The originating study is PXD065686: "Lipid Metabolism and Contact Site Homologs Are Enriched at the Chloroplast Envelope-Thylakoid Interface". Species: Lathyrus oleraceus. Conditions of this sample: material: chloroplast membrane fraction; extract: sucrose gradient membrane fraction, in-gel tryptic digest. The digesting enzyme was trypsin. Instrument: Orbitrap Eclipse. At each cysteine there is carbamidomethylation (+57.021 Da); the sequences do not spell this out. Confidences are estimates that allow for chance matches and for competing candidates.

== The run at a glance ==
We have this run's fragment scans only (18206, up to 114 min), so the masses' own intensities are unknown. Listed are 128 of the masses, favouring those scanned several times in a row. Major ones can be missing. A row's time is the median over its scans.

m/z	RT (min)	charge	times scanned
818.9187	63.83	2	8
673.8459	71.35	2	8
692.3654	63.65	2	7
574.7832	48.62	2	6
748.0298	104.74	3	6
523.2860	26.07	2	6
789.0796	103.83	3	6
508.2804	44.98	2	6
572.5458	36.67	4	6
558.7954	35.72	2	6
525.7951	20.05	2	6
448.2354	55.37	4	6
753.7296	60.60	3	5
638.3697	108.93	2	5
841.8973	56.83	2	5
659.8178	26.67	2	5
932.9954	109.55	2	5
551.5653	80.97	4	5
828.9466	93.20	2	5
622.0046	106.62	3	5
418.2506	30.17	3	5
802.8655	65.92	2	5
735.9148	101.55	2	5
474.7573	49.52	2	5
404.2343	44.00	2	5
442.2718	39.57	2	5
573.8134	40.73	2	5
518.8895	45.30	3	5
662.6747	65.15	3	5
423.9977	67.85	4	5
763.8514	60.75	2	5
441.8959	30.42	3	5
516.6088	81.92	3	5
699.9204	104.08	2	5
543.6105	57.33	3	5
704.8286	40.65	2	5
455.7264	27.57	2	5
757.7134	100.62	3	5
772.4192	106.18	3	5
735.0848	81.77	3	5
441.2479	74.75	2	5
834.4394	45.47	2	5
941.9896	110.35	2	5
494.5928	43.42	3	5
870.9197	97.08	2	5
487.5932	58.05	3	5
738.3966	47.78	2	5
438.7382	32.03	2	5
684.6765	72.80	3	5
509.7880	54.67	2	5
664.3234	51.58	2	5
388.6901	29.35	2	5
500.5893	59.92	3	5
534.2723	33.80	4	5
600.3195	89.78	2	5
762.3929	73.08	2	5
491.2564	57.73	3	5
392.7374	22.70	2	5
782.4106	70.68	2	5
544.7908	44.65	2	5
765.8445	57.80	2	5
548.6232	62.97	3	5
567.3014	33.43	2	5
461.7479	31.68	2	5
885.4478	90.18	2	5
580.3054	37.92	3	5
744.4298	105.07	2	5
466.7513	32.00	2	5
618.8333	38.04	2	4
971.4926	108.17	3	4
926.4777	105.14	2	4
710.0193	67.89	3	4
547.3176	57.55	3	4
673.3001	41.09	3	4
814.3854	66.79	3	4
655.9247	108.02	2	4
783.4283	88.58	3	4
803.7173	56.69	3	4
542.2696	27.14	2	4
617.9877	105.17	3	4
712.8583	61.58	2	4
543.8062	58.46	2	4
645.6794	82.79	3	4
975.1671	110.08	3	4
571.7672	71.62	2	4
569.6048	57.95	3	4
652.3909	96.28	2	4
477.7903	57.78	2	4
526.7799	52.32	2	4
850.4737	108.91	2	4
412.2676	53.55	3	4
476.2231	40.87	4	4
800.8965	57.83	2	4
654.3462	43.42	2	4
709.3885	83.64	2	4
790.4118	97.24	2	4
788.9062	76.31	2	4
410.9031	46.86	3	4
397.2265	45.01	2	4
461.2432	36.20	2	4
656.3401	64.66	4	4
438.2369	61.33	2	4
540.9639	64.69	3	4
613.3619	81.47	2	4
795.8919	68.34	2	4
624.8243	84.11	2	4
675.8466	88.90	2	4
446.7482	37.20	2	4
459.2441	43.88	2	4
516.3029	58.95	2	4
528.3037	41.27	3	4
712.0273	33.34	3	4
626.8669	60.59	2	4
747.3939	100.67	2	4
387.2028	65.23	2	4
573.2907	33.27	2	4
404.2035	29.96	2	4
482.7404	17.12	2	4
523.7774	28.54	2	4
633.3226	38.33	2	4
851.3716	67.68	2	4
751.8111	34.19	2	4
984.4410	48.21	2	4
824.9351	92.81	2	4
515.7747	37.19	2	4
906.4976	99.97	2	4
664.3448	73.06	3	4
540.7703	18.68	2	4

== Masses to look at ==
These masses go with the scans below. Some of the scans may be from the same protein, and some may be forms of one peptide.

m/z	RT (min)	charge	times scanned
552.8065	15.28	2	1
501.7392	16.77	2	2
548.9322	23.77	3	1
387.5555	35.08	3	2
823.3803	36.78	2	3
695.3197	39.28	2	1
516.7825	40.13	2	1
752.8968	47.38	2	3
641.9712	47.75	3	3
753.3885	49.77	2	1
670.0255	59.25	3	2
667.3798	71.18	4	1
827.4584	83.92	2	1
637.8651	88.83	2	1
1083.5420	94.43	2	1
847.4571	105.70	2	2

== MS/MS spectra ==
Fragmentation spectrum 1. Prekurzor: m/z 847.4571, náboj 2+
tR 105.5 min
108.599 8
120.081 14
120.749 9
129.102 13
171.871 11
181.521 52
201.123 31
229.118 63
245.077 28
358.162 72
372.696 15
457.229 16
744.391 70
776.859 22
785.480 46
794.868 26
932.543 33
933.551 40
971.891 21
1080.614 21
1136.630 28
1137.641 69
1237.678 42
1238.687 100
Candidates:
#1 LDEVTGFFPESVLLK: 90%
From: 30S ribosomal protein S6 (KIW84_014456, A0A9D5BN81)
Annotated peaks: y7 (785.480); y8 (932.543); y10 (1136.630); y11 (1237.678); b2 (229.118); b3 (358.162); b4 (457.229); y1-H2O (129.102); a2 (201.123); int DE (245.077); F immonium (120.081)

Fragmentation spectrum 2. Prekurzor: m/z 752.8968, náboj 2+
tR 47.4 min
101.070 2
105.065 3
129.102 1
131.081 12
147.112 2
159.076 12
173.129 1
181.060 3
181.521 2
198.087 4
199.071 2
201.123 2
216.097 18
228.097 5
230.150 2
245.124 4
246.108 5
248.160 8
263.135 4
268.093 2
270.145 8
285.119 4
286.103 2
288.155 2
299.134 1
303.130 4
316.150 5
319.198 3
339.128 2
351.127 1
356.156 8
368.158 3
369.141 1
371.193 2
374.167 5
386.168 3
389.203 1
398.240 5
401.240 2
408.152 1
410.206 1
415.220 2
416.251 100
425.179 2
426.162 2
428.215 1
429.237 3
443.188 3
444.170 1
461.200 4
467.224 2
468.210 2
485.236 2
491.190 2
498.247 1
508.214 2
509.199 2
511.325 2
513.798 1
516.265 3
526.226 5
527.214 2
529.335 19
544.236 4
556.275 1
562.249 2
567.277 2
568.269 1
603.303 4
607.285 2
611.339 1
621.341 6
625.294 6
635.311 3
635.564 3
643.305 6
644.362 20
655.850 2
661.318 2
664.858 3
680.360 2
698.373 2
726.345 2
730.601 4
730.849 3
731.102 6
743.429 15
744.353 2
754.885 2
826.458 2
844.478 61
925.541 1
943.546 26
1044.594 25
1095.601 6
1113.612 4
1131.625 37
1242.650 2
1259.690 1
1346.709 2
Candidates:
#1 SASQSTVTVDIPATK: 99%
From: Protein TIC 40, chloroplastic (TIC40, Q8GT66)
Annotated peaks: y1 (147.112); y2 (248.160); y3 (319.198); y4 (416.251); y5 (529.335); y6 (644.362); y7 (743.429); y8 (844.478); y9 (943.546); y10 (1044.594); y11 (1131.625); y12 (1259.690); y13 (1346.709); b2 (159.076); b3 (246.108); b4 (374.167); b5 (461.200); b6 (562.249); b7 (661.318); y1-H2O (129.102); y2-H2O (230.150); y4-H2O (398.240); y5-H2O (511.325); y9-H2O (925.541); y10-H2O²⁺ (513.798); y11-H2O (1113.612); y12-NH3 (1242.650); y12-H2O²⁺ (621.341); y13-H2O²⁺ (664.858); b3-H2O (228.097); b4-H2O (356.156); b5-H2O (443.188); b5-NH3 (444.170); b6-H2O (544.236); b7-H2O (643.305); b8-H2O (744.353); a2 (131.081); int TV-CO (173.129); int SQ-H2O (198.087); int TV (201.123); int SQ (216.097); int PAT (270.145); int SQS-H2O (285.119); int STV (288.155); int SQS (303.130); int TVD (316.150); int STVT (389.203); int TVTV (401.240); int VTVD (415.220); int TVDI (429.237); Q immonium (101.070)

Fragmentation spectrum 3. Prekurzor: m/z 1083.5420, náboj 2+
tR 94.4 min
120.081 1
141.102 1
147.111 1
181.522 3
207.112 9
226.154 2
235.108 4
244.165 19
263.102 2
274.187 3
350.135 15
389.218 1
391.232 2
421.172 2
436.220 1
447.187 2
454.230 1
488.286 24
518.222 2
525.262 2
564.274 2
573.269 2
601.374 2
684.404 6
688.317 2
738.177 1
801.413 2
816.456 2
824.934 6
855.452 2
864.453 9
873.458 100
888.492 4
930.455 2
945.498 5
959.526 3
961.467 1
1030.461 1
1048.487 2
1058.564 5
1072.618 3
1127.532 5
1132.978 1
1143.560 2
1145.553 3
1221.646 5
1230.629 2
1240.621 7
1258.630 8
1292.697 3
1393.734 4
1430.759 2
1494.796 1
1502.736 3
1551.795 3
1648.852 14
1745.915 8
Candidates:
#1 SFDAPPGTTAYIEQSIPFPK: 99%
From: Holliday junction resolvase moc1 (KIW84_056715, A0A9D4WZ27)
Annotated peaks: y1 (147.111); y2 (244.165); y3 (391.232); y4 (488.286); y5 (601.374); y7 (816.456); y8 (945.498); y10 (1221.646); y11 (1292.697); y12 (1393.734); y13 (1494.796); y14 (1551.795); y15 (1648.852); y15²⁺ (824.934); y16 (1745.915); y16²⁺ (873.458); b2 (235.108); b3 (350.135); b4 (421.172); b5 (518.222); y2-H2O (226.154); y16-H2O²⁺ (864.453); a2 (207.112); int FD (263.102); int PPGTT (454.230); int PPGTTA (525.262); F immonium (120.081)

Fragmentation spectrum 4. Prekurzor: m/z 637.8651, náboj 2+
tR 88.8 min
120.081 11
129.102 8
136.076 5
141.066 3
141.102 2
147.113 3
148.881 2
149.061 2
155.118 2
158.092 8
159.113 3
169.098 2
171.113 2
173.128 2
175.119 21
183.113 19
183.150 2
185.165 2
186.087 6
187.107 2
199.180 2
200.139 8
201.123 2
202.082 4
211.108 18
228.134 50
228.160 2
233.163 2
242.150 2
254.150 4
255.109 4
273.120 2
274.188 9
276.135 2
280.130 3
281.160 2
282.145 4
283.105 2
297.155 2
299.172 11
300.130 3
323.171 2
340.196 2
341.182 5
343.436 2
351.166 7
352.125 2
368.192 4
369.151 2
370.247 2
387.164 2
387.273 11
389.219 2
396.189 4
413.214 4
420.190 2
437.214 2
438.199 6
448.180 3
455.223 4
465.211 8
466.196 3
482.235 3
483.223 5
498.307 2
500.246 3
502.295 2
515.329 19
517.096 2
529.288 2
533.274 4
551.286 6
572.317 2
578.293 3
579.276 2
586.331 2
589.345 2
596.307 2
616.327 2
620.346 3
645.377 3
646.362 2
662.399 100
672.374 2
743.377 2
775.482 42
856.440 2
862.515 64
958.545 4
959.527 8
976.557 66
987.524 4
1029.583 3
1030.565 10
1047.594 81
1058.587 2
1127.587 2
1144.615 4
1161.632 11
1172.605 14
Candidates:
#1 LNANSIFQLVR: 99%
From: Holliday junction resolvase moc1 (KIW84_056715, A0A9D4WZ27)
Annotated peaks: y1 (175.119); y2 (274.188); y3 (387.273); y4 (515.329); y5 (662.399); y6 (775.482); y7 (862.515); y8 (976.557); y9 (1047.594); y10 (1161.632); b2 (228.134); b3 (299.172); b4 (413.214); b5 (500.246); y1-NH3 (158.092); y3-NH3 (370.247); y4-NH3 (498.307); y5-NH3 (645.377); y8-H2O (958.545); y8-NH3 (959.527); y9-H2O (1029.583); y9-NH3 (1030.565); y10-NH3 (1144.615); y10-H2O²⁺ (572.317); b2-NH3 (211.108); b3-H2O (281.160); b3-NH3 (282.145); b4-NH3 (396.189); b5-H2O (482.235); b5-NH3 (483.223); b6-NH3 (596.307); b7-NH3 (743.377); a2 (200.139); int SI-CO (173.128); int SI-H2O (183.113); int NA (186.087); int SI (201.123); int NS (202.082); int QL (242.150); int ANS-H2O (255.109); int ANS (273.120); int FQ (276.135); int NAN (300.130); int NANS (387.164); int IFQ (389.219); F immonium (120.081)

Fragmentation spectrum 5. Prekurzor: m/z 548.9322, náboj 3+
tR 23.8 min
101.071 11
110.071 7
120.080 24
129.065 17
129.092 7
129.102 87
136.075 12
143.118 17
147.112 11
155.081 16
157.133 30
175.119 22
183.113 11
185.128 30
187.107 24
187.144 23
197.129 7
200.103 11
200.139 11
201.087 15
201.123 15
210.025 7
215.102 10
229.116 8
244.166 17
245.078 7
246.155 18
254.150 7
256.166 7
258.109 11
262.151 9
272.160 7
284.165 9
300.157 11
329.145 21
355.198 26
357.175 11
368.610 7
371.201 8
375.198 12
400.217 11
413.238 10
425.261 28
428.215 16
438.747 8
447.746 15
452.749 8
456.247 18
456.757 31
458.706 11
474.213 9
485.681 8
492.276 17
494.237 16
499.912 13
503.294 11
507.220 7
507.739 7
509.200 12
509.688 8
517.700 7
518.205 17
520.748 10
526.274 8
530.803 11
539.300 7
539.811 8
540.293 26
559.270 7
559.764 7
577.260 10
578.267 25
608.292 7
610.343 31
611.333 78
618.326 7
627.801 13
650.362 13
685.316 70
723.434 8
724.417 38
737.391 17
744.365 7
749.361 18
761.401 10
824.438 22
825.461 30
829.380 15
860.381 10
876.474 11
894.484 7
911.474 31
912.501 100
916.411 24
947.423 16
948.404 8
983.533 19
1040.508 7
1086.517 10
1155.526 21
Candidates:
#1 FKDVDESSSFKEAR: 99%
From: Protein TIC 40, chloroplastic (TIC40, Q8GT66)
Annotated peaks: y1 (175.119); y2 (246.155); y3 (375.198); y4 (503.294); y5 (650.362); y6 (737.391); y9 (1040.508); y9²⁺ (520.748); y10 (1155.526); y10²⁺ (578.267); y11²⁺ (627.801); y12²⁺ (685.316); y13²⁺ (749.361); y13³⁺ (499.912); F immonium (120.080)

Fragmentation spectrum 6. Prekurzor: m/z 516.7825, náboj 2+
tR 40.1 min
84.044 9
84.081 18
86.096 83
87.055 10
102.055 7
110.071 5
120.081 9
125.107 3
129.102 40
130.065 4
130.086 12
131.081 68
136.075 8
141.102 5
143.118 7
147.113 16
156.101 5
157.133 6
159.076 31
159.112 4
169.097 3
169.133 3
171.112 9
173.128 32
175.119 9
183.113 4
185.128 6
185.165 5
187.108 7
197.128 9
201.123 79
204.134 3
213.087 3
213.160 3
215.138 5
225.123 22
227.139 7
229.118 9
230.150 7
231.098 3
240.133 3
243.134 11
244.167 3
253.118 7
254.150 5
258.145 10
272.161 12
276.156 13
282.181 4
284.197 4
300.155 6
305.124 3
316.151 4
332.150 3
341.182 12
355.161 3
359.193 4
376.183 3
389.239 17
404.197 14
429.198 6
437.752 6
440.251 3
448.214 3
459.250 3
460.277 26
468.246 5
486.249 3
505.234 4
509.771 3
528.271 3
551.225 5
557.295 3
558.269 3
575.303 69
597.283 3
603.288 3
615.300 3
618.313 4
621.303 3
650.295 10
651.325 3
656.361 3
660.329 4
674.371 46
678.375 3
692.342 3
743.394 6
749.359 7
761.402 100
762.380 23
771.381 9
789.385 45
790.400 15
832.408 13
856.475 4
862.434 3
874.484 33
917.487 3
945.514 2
Candidates:
#1 SALSVDALEK: 99%
From: Protein TIC 40, chloroplastic (TIC40, Q8GT66)
Annotated peaks: y1 (147.113); y2 (276.156); y3 (389.239); y4 (460.277); y5 (575.303); y6 (674.371); y7 (761.402); y8 (874.484); y8²⁺ (437.752); b2 (159.076); b3 (272.161); b4 (359.193); y1-H2O (129.102); y1-NH3 (130.086); y2-H2O (258.145); y5-H2O (557.295); y6-H2O (656.361); y7-H2O (743.394); y8-H2O (856.475); b3-H2O (254.150); b4-H2O (341.182); b5-H2O (440.251); a2 (131.081); a3 (244.167); int AL-CO (157.133); int SV-CO (159.112); int SV-H2O (169.097); int LS-CO (173.128); int LS-H2O (183.113); int AL (185.128); int SV (187.108); int LS (201.123); int LE-CO (215.138); int LE-H2O (225.123); int LE (243.134); int DAL (300.155); int DALE (429.198); E-H2O immonium (84.044); K-NH3 immonium (84.081); L/I immonium (86.096); E immonium (102.055)

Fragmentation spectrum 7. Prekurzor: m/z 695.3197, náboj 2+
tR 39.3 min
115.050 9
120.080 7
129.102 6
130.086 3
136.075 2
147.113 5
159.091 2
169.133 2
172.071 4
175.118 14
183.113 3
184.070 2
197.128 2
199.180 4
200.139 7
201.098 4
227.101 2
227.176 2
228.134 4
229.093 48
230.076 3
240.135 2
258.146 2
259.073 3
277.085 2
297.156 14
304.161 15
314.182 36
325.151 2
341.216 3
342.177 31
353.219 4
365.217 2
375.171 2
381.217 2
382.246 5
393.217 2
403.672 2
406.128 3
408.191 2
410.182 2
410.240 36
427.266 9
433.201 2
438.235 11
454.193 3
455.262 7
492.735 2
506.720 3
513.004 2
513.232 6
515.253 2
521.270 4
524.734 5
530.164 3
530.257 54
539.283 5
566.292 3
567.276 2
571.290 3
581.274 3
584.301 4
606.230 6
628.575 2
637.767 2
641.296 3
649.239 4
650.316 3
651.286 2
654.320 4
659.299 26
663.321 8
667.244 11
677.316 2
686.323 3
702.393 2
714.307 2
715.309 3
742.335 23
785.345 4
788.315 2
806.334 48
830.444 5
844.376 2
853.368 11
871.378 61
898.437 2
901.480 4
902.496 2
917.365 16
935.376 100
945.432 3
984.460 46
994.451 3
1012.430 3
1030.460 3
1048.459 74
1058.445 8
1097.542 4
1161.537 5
Candidates:
#1 GGNLLEM[+15.9949]EPEER: 99%
From: ABC transporter I member 6 (KIW84_070608, A0A9D4VGH4)
Annotated peaks: y1 (175.118); y2 (304.161); y3 (433.201); y4 (530.257); y5 (659.299); y6 (806.334); y6²⁺ (403.672); y7 (935.376); y8 (1048.459); y8²⁺ (524.734); y9 (1161.537); y9²⁺ (581.274); b2 (115.050); b3 (229.093); b4 (342.177); b5 (455.262); b6 (584.301); y4-NH3 (513.232); y6-CH4SO (742.335); y7-CH4SO (871.378); y7-H2O (917.365); y8-CH4SO (984.460); y8-CH4SO²⁺ (492.735); y9-CH4SO (1097.542); b4-NH3 (325.151); b5-NH3 (438.235); b6-H2O (566.292); b6-NH3 (567.276); b7-NH3 (714.307); a3 (201.098); a4 (314.182); a5 (427.266); p-CH4SO²⁺ (663.321); int GN (172.071); int LL-CO (199.180); int NL-CO (200.139); int EP (227.101); int LL (227.176); int NL (228.134); int EM[+15.9949]-H2O (259.073); int EM[+15.9949] (277.085); int NLL (341.216); int EM[+15.9949]E (406.128)

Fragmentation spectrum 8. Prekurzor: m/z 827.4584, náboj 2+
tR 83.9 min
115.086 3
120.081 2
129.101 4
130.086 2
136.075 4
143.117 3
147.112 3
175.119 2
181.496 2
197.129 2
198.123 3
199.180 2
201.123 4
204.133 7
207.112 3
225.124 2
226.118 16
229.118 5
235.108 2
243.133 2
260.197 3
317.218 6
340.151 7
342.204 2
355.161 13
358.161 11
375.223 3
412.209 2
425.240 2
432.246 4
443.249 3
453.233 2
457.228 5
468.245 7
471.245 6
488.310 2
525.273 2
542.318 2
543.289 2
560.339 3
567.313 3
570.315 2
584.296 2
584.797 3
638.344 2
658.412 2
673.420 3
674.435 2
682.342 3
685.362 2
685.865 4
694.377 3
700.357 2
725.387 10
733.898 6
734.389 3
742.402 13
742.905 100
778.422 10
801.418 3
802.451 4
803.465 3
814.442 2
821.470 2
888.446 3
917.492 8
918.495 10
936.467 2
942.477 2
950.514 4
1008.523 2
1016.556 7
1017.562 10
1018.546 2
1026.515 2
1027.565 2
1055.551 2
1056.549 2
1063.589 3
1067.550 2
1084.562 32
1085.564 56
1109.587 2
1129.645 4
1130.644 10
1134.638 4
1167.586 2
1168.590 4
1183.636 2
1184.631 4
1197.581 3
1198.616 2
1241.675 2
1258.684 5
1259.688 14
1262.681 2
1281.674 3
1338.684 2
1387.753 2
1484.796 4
Candidates:
#1 VAPQELVDEIKDIGK: 90%
From: Rhodanese-like domain-containing protein 4 (KIW84_045442, A0A9D5ARR1)
Annotated peaks: y1 (147.112); y2 (204.133); y3 (317.218); y4 (432.246); y5 (560.339); y6 (673.420); y8 (917.492); y9 (1016.556); y10 (1129.645); y11 (1258.684); y13²⁺ (742.402); b6 (638.344); y1-H2O (129.101); y1-NH3 (130.086); y12-NH3²⁺ (685.362); a2 (143.117); y12-NH3²⁺ iso1 (685.865); y8 iso1 (918.495)

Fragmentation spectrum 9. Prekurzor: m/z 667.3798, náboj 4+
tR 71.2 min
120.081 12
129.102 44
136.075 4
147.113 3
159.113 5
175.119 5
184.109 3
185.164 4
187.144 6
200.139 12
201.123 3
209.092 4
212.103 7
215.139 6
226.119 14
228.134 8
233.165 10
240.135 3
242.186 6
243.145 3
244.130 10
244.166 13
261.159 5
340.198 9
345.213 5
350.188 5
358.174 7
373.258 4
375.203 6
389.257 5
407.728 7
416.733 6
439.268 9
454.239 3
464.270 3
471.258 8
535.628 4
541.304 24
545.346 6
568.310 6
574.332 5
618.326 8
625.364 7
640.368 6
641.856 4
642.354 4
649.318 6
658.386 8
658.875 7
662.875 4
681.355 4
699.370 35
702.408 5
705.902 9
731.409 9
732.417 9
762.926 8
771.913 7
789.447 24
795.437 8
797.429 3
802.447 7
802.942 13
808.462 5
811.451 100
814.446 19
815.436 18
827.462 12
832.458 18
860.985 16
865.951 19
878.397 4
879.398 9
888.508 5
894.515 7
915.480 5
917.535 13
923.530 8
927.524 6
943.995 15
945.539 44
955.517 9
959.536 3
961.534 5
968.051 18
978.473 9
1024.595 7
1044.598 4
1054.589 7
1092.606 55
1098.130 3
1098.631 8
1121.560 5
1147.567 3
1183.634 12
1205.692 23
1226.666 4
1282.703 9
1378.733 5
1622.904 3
Candidates: no peptide assigned
Several fragments fit a peptide of similar m/z: DKNIFITLVPNKVEVQKPQETPK, 4+, precursor 667.13. Ions: y1 (147.113); b2 (244.130); y2 (244.166); y3 (345.213); b3 (358.174); b4 (471.258); b5 (618.326); y6 (699.370); b6 (731.409); y7 (827.462); b7 (832.458); b8 (945.539); y8 (955.517); y9 (1054.589); y10 (1183.634); y11 (1282.703)

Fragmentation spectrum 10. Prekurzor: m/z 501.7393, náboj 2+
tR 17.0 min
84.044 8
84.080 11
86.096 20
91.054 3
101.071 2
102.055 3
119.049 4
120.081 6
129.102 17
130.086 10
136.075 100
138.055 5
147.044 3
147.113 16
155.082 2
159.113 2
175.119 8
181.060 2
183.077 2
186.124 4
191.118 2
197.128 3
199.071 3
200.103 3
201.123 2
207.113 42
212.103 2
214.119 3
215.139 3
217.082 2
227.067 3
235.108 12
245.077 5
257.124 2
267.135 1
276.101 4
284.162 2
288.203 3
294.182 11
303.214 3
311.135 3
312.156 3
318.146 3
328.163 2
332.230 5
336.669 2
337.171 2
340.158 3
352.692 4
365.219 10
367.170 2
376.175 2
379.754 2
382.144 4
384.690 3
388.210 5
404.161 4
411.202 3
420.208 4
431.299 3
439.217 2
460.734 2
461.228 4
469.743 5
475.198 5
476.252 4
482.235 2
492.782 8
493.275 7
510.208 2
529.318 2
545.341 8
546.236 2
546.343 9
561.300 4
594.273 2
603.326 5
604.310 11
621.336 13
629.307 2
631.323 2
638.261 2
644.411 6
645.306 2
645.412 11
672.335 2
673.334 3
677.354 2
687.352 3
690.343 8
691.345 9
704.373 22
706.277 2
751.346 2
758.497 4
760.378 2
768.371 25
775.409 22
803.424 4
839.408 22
Candidates:
#1 YAM[+15.9949]QQAFK: 99%
From: Protein TIC 40, chloroplastic (TIC40, Q8GT66)
Annotated peaks: y1 (147.113); y2 (294.182); y3 (365.219); y4 (493.275); y5 (621.336); y6 (768.371); y6²⁺ (384.690); y7 (839.408); y7²⁺ (420.208); b2 (235.108); b3 (382.144); b5 (638.261); y1-H2O (129.102); y1-NH3 (130.086); y4-NH3 (476.252); y5-NH3 (604.310); y6-CH4SO (704.373); y6-NH3 (751.346); y6-CH4SO²⁺ (352.692); y6-NH3²⁺ (376.175); y7-CH4SO (775.409); y7-CH4SO²⁺ (388.210); b3-CH4SO (318.146); a2 (207.113); p-CH4SO²⁺ (469.743); int QA (200.103); int QQ (257.124); int M[+15.9949]Q (276.101); int QQA (328.163); int M[+15.9949]QQ (404.161); int AM[+15.9949]QQ (475.198); Q-NH3 immonium (84.044); K-NH3 immonium (84.080); Q immonium (101.071); F immonium (120.081); Y immonium (136.075)

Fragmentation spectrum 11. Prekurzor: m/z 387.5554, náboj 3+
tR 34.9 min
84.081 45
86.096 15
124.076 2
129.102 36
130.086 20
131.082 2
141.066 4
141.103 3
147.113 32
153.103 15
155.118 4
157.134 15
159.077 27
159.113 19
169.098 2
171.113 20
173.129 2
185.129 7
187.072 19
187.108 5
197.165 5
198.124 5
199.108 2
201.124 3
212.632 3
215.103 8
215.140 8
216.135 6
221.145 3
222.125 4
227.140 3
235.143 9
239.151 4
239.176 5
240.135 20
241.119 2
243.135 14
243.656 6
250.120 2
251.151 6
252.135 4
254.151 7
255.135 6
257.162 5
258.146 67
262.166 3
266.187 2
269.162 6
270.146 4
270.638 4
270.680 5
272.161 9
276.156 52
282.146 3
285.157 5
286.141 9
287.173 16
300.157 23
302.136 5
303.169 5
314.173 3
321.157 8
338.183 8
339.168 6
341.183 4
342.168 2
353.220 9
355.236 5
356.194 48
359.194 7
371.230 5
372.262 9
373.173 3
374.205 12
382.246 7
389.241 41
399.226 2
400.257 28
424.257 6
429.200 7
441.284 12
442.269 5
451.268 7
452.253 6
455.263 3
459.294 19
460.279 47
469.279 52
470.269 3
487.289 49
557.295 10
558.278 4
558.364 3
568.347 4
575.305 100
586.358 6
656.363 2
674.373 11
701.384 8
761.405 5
Against scan 6, this peptide measures about 128.09 Da heavier. Shared peaks include scan 6's y1, y2, y3, y4, y5, y6 and y7. Moved by the same mass: scan 6's b2 to 287.173 (b3 here), b3 to 400.257 (b4 here), b4 to 487.289 (b5 here).
Candidates:
#1 KSALSVDALEK: 99%
From: Protein TIC 40, chloroplastic (TIC40, Q8GT66)
Annotated peaks: y1 (147.113); y2 (276.156); y3 (389.241); y4 (460.279); y5 (575.305); y6 (674.373); y7 (761.405); b2 (216.135); b3 (287.173); b4 (400.257); b5 (487.289); b6 (586.358); b7 (701.384); y1-H2O (129.102); y1-NH3 (130.086); y2-H2O (258.146); y3-H2O (371.230); y4-H2O (442.269); y5-H2O (557.295); y5-NH3 (558.278); y6-H2O (656.363); b2-H2O (198.124); b2-NH3 (199.108); b3-H2O (269.162); b3-NH3 (270.146); b4-H2O (382.246); b5-H2O (469.279); b5-H2O²⁺ (235.143); b6-H2O (568.347); a4 (372.262); a5 (459.294); a6 (558.364); int SA-CO (131.082); int SA-H2O (141.066); int AL-CO (157.134); int SA (159.077); int SV-CO (159.113); int SV-H2O (169.098); int LS-CO (173.129); int AL (185.129); int DA (187.072); int SV (187.108); int LS (201.124); int VD (215.103); int LE-CO (215.140); int LE (243.135); int SAL-H2O (254.151); int SAL (272.161); int VDA (286.141); int DAL (300.157); int SVD (302.136); int ALE (314.173); int SALS (359.194); int SVDA (373.173); int VDAL (399.226); int DALE (429.200); K-NH3 immonium (84.081); L/I immonium (86.096)

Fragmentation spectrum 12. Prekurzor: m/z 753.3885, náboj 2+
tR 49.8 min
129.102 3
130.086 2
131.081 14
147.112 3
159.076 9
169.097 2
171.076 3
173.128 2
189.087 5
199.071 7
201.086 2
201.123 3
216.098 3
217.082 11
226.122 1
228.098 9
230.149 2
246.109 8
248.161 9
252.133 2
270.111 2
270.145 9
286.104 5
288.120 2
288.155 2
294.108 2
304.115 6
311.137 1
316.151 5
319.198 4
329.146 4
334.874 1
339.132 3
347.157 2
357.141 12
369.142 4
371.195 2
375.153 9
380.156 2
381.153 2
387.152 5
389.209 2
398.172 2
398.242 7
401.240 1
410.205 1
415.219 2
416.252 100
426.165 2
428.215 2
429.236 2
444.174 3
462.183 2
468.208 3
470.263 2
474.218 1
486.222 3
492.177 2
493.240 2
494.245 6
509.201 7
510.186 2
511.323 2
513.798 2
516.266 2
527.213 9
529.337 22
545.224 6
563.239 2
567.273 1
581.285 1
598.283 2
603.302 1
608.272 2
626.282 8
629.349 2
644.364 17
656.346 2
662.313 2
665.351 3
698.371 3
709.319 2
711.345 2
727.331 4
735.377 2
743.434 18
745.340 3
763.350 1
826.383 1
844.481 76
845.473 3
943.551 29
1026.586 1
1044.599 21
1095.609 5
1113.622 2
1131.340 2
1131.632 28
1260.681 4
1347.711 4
Compared with scan 2, this peptide measures about 0.98 Da heavier. Recurring here: that scan's y4, y5, y6, y7, y8, y9, y10 and y11. Moved by the same mass: scan 2's b4 to 375.153, b5 to 462.183, b6 to 563.239, y12 to 1260.681, y13 to 1347.711.
Candidates:
#1 SASQ[+0.9840]STVTVDIPATK: 99%
From: Protein TIC 40, chloroplastic (TIC40, Q8GT66)
Annotated peaks: y1 (147.112); y2 (248.161); y3 (319.198); y4 (416.252); y5 (529.337); y6 (644.364); y7 (743.434); y8 (844.481); y9 (943.551); y10 (1044.599); y11 (1131.632); y12 (1260.681); y13 (1347.711); b2 (159.076); b3 (246.109); b4 (375.153); b5 (462.183); b6 (563.239); b8 (763.350); y1-H2O (129.102); y1-NH3 (130.086); y2-H2O (230.149); y4-H2O (398.242); y5-H2O (511.323); y10-H2O (1026.586); y10-H2O²⁺ (513.798); y11-H2O (1113.622); y13-H2O²⁺ (665.351); b3-H2O (228.098); b4-H2O (357.141); b5-H2O (444.174); b6-H2O (545.224); b8-H2O (745.340); a2 (131.081); a4 (347.157); int PA (169.097); int ST-H2O (171.076); int TV-CO (173.128); int ST (189.087); int SQ[+0.9840]-H2O (199.071); int TV (201.123); int SQ[+0.9840] (217.082); int PAT-H2O (252.133); int ASQ[+0.9840]-H2O (270.111); int PAT (270.145); int SQ[+0.9840]S-H2O (286.104); int ASQ[+0.9840] (288.120); int STV (288.155); int SQ[+0.9840]S (304.115); int TVD (316.151); int TVTV (401.240); int VTVD (415.219); int TVDI (429.236)

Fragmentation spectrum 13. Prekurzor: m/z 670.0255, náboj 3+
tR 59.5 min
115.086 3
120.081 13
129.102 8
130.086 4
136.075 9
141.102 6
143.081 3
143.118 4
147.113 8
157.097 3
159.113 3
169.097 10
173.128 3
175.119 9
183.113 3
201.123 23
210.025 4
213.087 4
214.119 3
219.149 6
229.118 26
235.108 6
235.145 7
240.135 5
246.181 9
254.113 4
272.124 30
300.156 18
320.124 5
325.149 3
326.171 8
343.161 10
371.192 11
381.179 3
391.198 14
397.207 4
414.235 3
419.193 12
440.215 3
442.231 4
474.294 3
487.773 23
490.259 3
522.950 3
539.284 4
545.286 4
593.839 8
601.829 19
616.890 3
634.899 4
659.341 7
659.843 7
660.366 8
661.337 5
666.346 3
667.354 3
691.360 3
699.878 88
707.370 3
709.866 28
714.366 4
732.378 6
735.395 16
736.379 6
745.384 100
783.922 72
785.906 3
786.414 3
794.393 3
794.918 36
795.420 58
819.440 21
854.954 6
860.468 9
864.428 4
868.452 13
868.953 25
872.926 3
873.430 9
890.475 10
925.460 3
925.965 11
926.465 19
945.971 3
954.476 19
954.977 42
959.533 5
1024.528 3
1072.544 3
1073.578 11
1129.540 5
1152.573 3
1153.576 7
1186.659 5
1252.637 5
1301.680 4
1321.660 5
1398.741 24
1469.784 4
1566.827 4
Candidates:
#1 VEAAAPAPDINVKEEVEVK: 99%
From: Protein TIC 40, chloroplastic (TIC40, Q8GT66)
Annotated peaks: y1 (147.113); y2 (246.181); y4 (474.294); y6 (732.378); y7 (860.468); y8 (959.533); y9 (1073.578); y10 (1186.659); y10²⁺ (593.839); y11 (1301.680); y12 (1398.741); y12²⁺ (699.878); y13 (1469.784); y13²⁺ (735.395); y14 (1566.827); y14²⁺ (783.922); y15²⁺ (819.440); y16²⁺ (854.954); y17²⁺ (890.475); b2 (229.118); b3 (300.156); b4 (371.192); b5 (442.231); b6 (539.284); b8 (707.370); y1-H2O (129.102); y1-NH3 (130.086); y6-H2O (714.366); y12-NH3²⁺ (691.360); b17-H2O²⁺ (872.926); b17-NH3²⁺ (873.430); a2 (201.123); a5 (414.235); int AAA (214.119); int AAP (240.135); int EAA-H2O (254.113); int EAA (272.124); int PDI (326.171); int DIN (343.161); int PAPD (381.179); int APDI (397.207); int PDIN (440.215)

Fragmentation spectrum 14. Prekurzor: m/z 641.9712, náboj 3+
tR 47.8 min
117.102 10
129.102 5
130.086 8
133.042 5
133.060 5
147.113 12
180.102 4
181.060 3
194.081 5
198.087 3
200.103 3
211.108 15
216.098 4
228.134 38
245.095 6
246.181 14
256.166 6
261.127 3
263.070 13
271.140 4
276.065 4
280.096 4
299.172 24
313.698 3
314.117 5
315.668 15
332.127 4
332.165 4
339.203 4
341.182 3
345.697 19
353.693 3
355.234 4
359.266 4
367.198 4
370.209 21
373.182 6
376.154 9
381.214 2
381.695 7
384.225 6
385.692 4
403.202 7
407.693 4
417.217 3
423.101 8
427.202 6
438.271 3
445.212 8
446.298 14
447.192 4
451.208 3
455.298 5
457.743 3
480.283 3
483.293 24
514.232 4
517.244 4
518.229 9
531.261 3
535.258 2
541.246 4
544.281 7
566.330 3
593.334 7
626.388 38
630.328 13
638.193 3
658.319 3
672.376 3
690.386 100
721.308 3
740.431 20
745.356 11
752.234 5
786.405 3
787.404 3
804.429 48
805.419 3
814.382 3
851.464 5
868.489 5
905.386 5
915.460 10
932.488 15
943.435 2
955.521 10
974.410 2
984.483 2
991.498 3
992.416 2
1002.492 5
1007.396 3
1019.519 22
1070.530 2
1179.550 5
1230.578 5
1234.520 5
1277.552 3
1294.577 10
Candidates:
#1 VQAAIM[+15.9949]DCSQNPM[+15.9949]SIVK: 99%
From: Protein TIC 40, chloroplastic (TIC40, Q8GT66)
Annotated peaks: y1 (147.113); y2 (246.181); y3 (359.266); y4 (446.298); y5 (593.334); y6 (690.386); y6²⁺ (345.697); y7 (804.429); y8 (932.488); y9 (1019.519); y10 (1179.550); y11 (1294.577); y12²⁺ (721.308); b2 (228.134); b3 (299.172); b4 (370.209); b5 (483.293); b6 (630.328); b7 (745.356); b8 (905.386); b9 (992.416); b11 (1234.520); y1-H2O (129.102); y1-NH3 (130.086); y6-CH4SO (626.388); y6-H2O (672.376); y6-CH4SO²⁺ (313.698); y7-CH4SO (740.431); y7-NH3 (787.404); y8-CH4SO (868.489); y8-NH3 (915.460); y8-H2O²⁺ (457.743); y9-CH4SO (955.521); y9-NH3 (1002.492); y11-CH4SO (1230.578); y11-NH3 (1277.552); b2-NH3 (211.108); b6-CH4SO (566.330); b9-H2O (974.410); a5 (455.298); int SQ-H2O (198.087); int QA (200.103); int SQ (216.098); int PM[+15.9949] (245.095); int AAI (256.166); int IM[+15.9949] (261.127); int M[+15.9949]D (263.070); int QAA (271.140); int DC (276.065); int PM[+15.9949]S-H2O (314.117); int PM[+15.9949]S (332.127); int AIM[+15.9949] (332.165); int IM[+15.9949]D (376.154); int QAAI (384.225); int AAIM[+15.9949] (403.202); int M[+15.9949]DC (423.101); int PM[+15.9949]SI (445.212); int AIM[+15.9949]D (447.192); int PM[+15.9949]SIV (544.281); C(cam) immonium (133.042)

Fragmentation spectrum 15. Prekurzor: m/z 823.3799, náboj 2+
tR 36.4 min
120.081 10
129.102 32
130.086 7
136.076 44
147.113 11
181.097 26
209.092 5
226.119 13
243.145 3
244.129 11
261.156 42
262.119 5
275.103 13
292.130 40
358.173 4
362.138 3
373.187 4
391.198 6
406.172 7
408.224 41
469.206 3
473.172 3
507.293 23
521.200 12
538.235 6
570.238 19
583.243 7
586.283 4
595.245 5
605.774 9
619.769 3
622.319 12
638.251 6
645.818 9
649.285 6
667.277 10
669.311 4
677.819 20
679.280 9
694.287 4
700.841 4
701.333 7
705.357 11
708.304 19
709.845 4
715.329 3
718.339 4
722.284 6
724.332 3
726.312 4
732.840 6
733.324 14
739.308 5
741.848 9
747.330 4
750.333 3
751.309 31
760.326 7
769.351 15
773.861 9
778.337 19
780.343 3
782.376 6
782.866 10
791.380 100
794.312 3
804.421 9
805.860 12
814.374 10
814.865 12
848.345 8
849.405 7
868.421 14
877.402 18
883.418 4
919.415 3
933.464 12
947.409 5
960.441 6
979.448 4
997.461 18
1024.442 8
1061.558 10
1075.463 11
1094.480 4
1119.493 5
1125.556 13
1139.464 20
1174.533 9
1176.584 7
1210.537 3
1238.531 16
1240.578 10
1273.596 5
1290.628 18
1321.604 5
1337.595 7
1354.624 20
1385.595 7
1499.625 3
Candidates:
#1 YQNDKEVM[+15.9949]DVFNK: 99%
From: Protein TIC 40, chloroplastic (TIC40, Q8GT66)
Annotated peaks: y1 (147.113); y2 (261.156); y3 (408.224); y4 (507.293); y5 (622.319); y6 (769.351); y7 (868.421); y8 (997.461); y9 (1125.556); y10 (1240.578); y11 (1354.624); y11²⁺ (677.819); y12²⁺ (741.848); b2 (292.130); b3 (406.172); b4 (521.200); b5 (649.285); b6 (778.337); b7 (877.402); b8 (1024.442); b9 (1139.464); b9²⁺ (570.238); b10 (1238.531); b10²⁺ (619.769); b11 (1385.595); b12 (1499.625); b12²⁺ (750.333); y1-H2O (129.102); y1-NH3 (130.086); y2-H2O (243.145); y2-NH3 (244.129); y3-NH3 (391.198); y6-CH4SO (705.357); y7-CH4SO (804.421); y8-CH4SO (933.464); y8-H2O (979.448); y9-CH4SO (1061.558); y10-CH4SO (1176.584); y11-CH4SO (1290.628); y11-NH3 (1337.595); y11-CH4SO²⁺ (645.818); y11-NH3²⁺ (669.311); y12-CH4SO²⁺ (709.845); y12-H2O²⁺ (732.840); y12-NH3²⁺ (733.324); b2-NH3 (275.103); b6-H2O (760.326); b8-CH4SO (960.441); b9-CH4SO (1075.463); b10-CH4SO (1174.533); b11-CH4SO (1321.604); a7 (849.405); a10 (1210.537); p-CH4SO²⁺ (791.380); p-H2O²⁺ (814.374); p-NH3²⁺ (814.865); int FN (262.119); int NDK (358.173); int VM[+15.9949]D (362.138); F immonium (120.081); Y immonium (136.076)

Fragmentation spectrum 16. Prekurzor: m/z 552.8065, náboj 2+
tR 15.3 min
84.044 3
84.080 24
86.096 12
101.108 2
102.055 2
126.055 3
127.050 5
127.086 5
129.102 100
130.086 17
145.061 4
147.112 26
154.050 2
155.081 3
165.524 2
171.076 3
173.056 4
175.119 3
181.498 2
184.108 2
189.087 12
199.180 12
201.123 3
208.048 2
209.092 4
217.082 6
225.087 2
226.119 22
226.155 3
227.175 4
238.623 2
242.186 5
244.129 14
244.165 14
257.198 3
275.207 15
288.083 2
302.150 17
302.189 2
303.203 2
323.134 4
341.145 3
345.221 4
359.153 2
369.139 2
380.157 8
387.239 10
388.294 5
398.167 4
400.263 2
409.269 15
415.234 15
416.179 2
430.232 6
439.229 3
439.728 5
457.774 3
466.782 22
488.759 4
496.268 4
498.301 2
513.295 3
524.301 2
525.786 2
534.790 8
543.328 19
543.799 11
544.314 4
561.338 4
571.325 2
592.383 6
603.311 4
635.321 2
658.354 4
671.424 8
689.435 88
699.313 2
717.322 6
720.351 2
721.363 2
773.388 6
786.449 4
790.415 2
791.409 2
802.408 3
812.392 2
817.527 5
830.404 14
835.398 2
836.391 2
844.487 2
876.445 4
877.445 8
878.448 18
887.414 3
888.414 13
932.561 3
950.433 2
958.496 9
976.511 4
Candidates:
#1 GDDKPGFLKK: 99%
From: Rhodanese-like domain-containing protein 4 (KIW84_045442, A0A9D5ARR1)
Annotated peaks: y1 (147.112); y2 (275.207); y3 (388.294); y5 (592.383); y6 (689.435); y6²⁺ (345.221); y7 (817.527); y7²⁺ (409.269); y8 (932.561); y8²⁺ (466.782); y9²⁺ (524.301); b2 (173.056); b3 (288.083); b4 (416.179); b7 (717.322); b8 (830.404); b9 (958.496); y1-H2O (129.102); y1-NH3 (130.086); y2-H2O (257.198); y8-H2O²⁺ (457.774); b4-H2O (398.167); b7-H2O (699.313); b8-H2O (812.392); a2 (145.061); a8 (802.408); p-H2O²⁺ (543.799); int PGF (302.150); int PGFL (415.234); int PGFLK (543.328); K-NH3 immonium (84.080); L/I immonium (86.096); K immonium (101.108)

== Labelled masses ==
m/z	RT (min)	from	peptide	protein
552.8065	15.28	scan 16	GDDKPGFLKK	Rhodanese-like domain-containing protein 4 (A0A9D5ARR1)
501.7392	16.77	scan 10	YAM[+15.9949]QQAFK	TIC40
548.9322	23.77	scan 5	FKDVDESSSFKEAR	TIC40
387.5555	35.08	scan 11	KSALSVDALEK	TIC40
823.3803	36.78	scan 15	YQNDKEVM[+15.9949]DVFNK	TIC40
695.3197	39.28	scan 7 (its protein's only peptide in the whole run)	GGNLLEM[+15.9949]EPEER	ABC transporter I member 6 (A0A9D4VGH4) (rests on one peptide)
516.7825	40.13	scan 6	SALSVDALEK	TIC40
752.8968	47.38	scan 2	SASQSTVTVDIPATK	TIC40
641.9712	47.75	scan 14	VQAAIM[+15.9949]DCSQNPM[+15.9949]SIVK	TIC40
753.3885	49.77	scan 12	SASQ[+0.9840]STVTVDIPATK	TIC40
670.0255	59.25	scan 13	VEAAAPAPDINVKEEVEVK	TIC40
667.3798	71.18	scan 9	not assigned	-
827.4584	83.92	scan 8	VAPQELVDEIKDIGK	Rhodanese-like domain-containing protein 4 (A0A9D5ARR1)
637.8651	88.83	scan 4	LNANSIFQLVR	Holliday junction resolvase moc1 (A0A9D4WZ27)
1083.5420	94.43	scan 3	SFDAPPGTTAYIEQSIPFPK	Holliday junction resolvase moc1 (A0A9D4WZ27)
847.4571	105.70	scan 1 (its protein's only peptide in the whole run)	LDEVTGFFPESVLLK	30S ribosomal protein S6 (A0A9D5BN81) (rests on one peptide)

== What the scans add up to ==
- Scans 2, 5, 6, 10, 11, 12, 13, 14 and 15: 8 peptides of Protein TIC 40, chloroplastic (TIC40, Q8GT66). These scans cover residues 126-133, 185-218, 243-256, 283-293 and 395-424 of its 436 residues.
- Scans 3 and 4: 2 peptides of Holliday junction resolvase moc1 (KIW84_056715, A0A9D4WZ27). These scans cover residues 142-172 of its 275 residues.
- Scans 8 and 16: 2 peptides of Rhodanese-like domain-containing protein 4 (KIW84_045442, A0A9D5ARR1). These scans cover residues 188-197 and 344-358 of its 492 residues.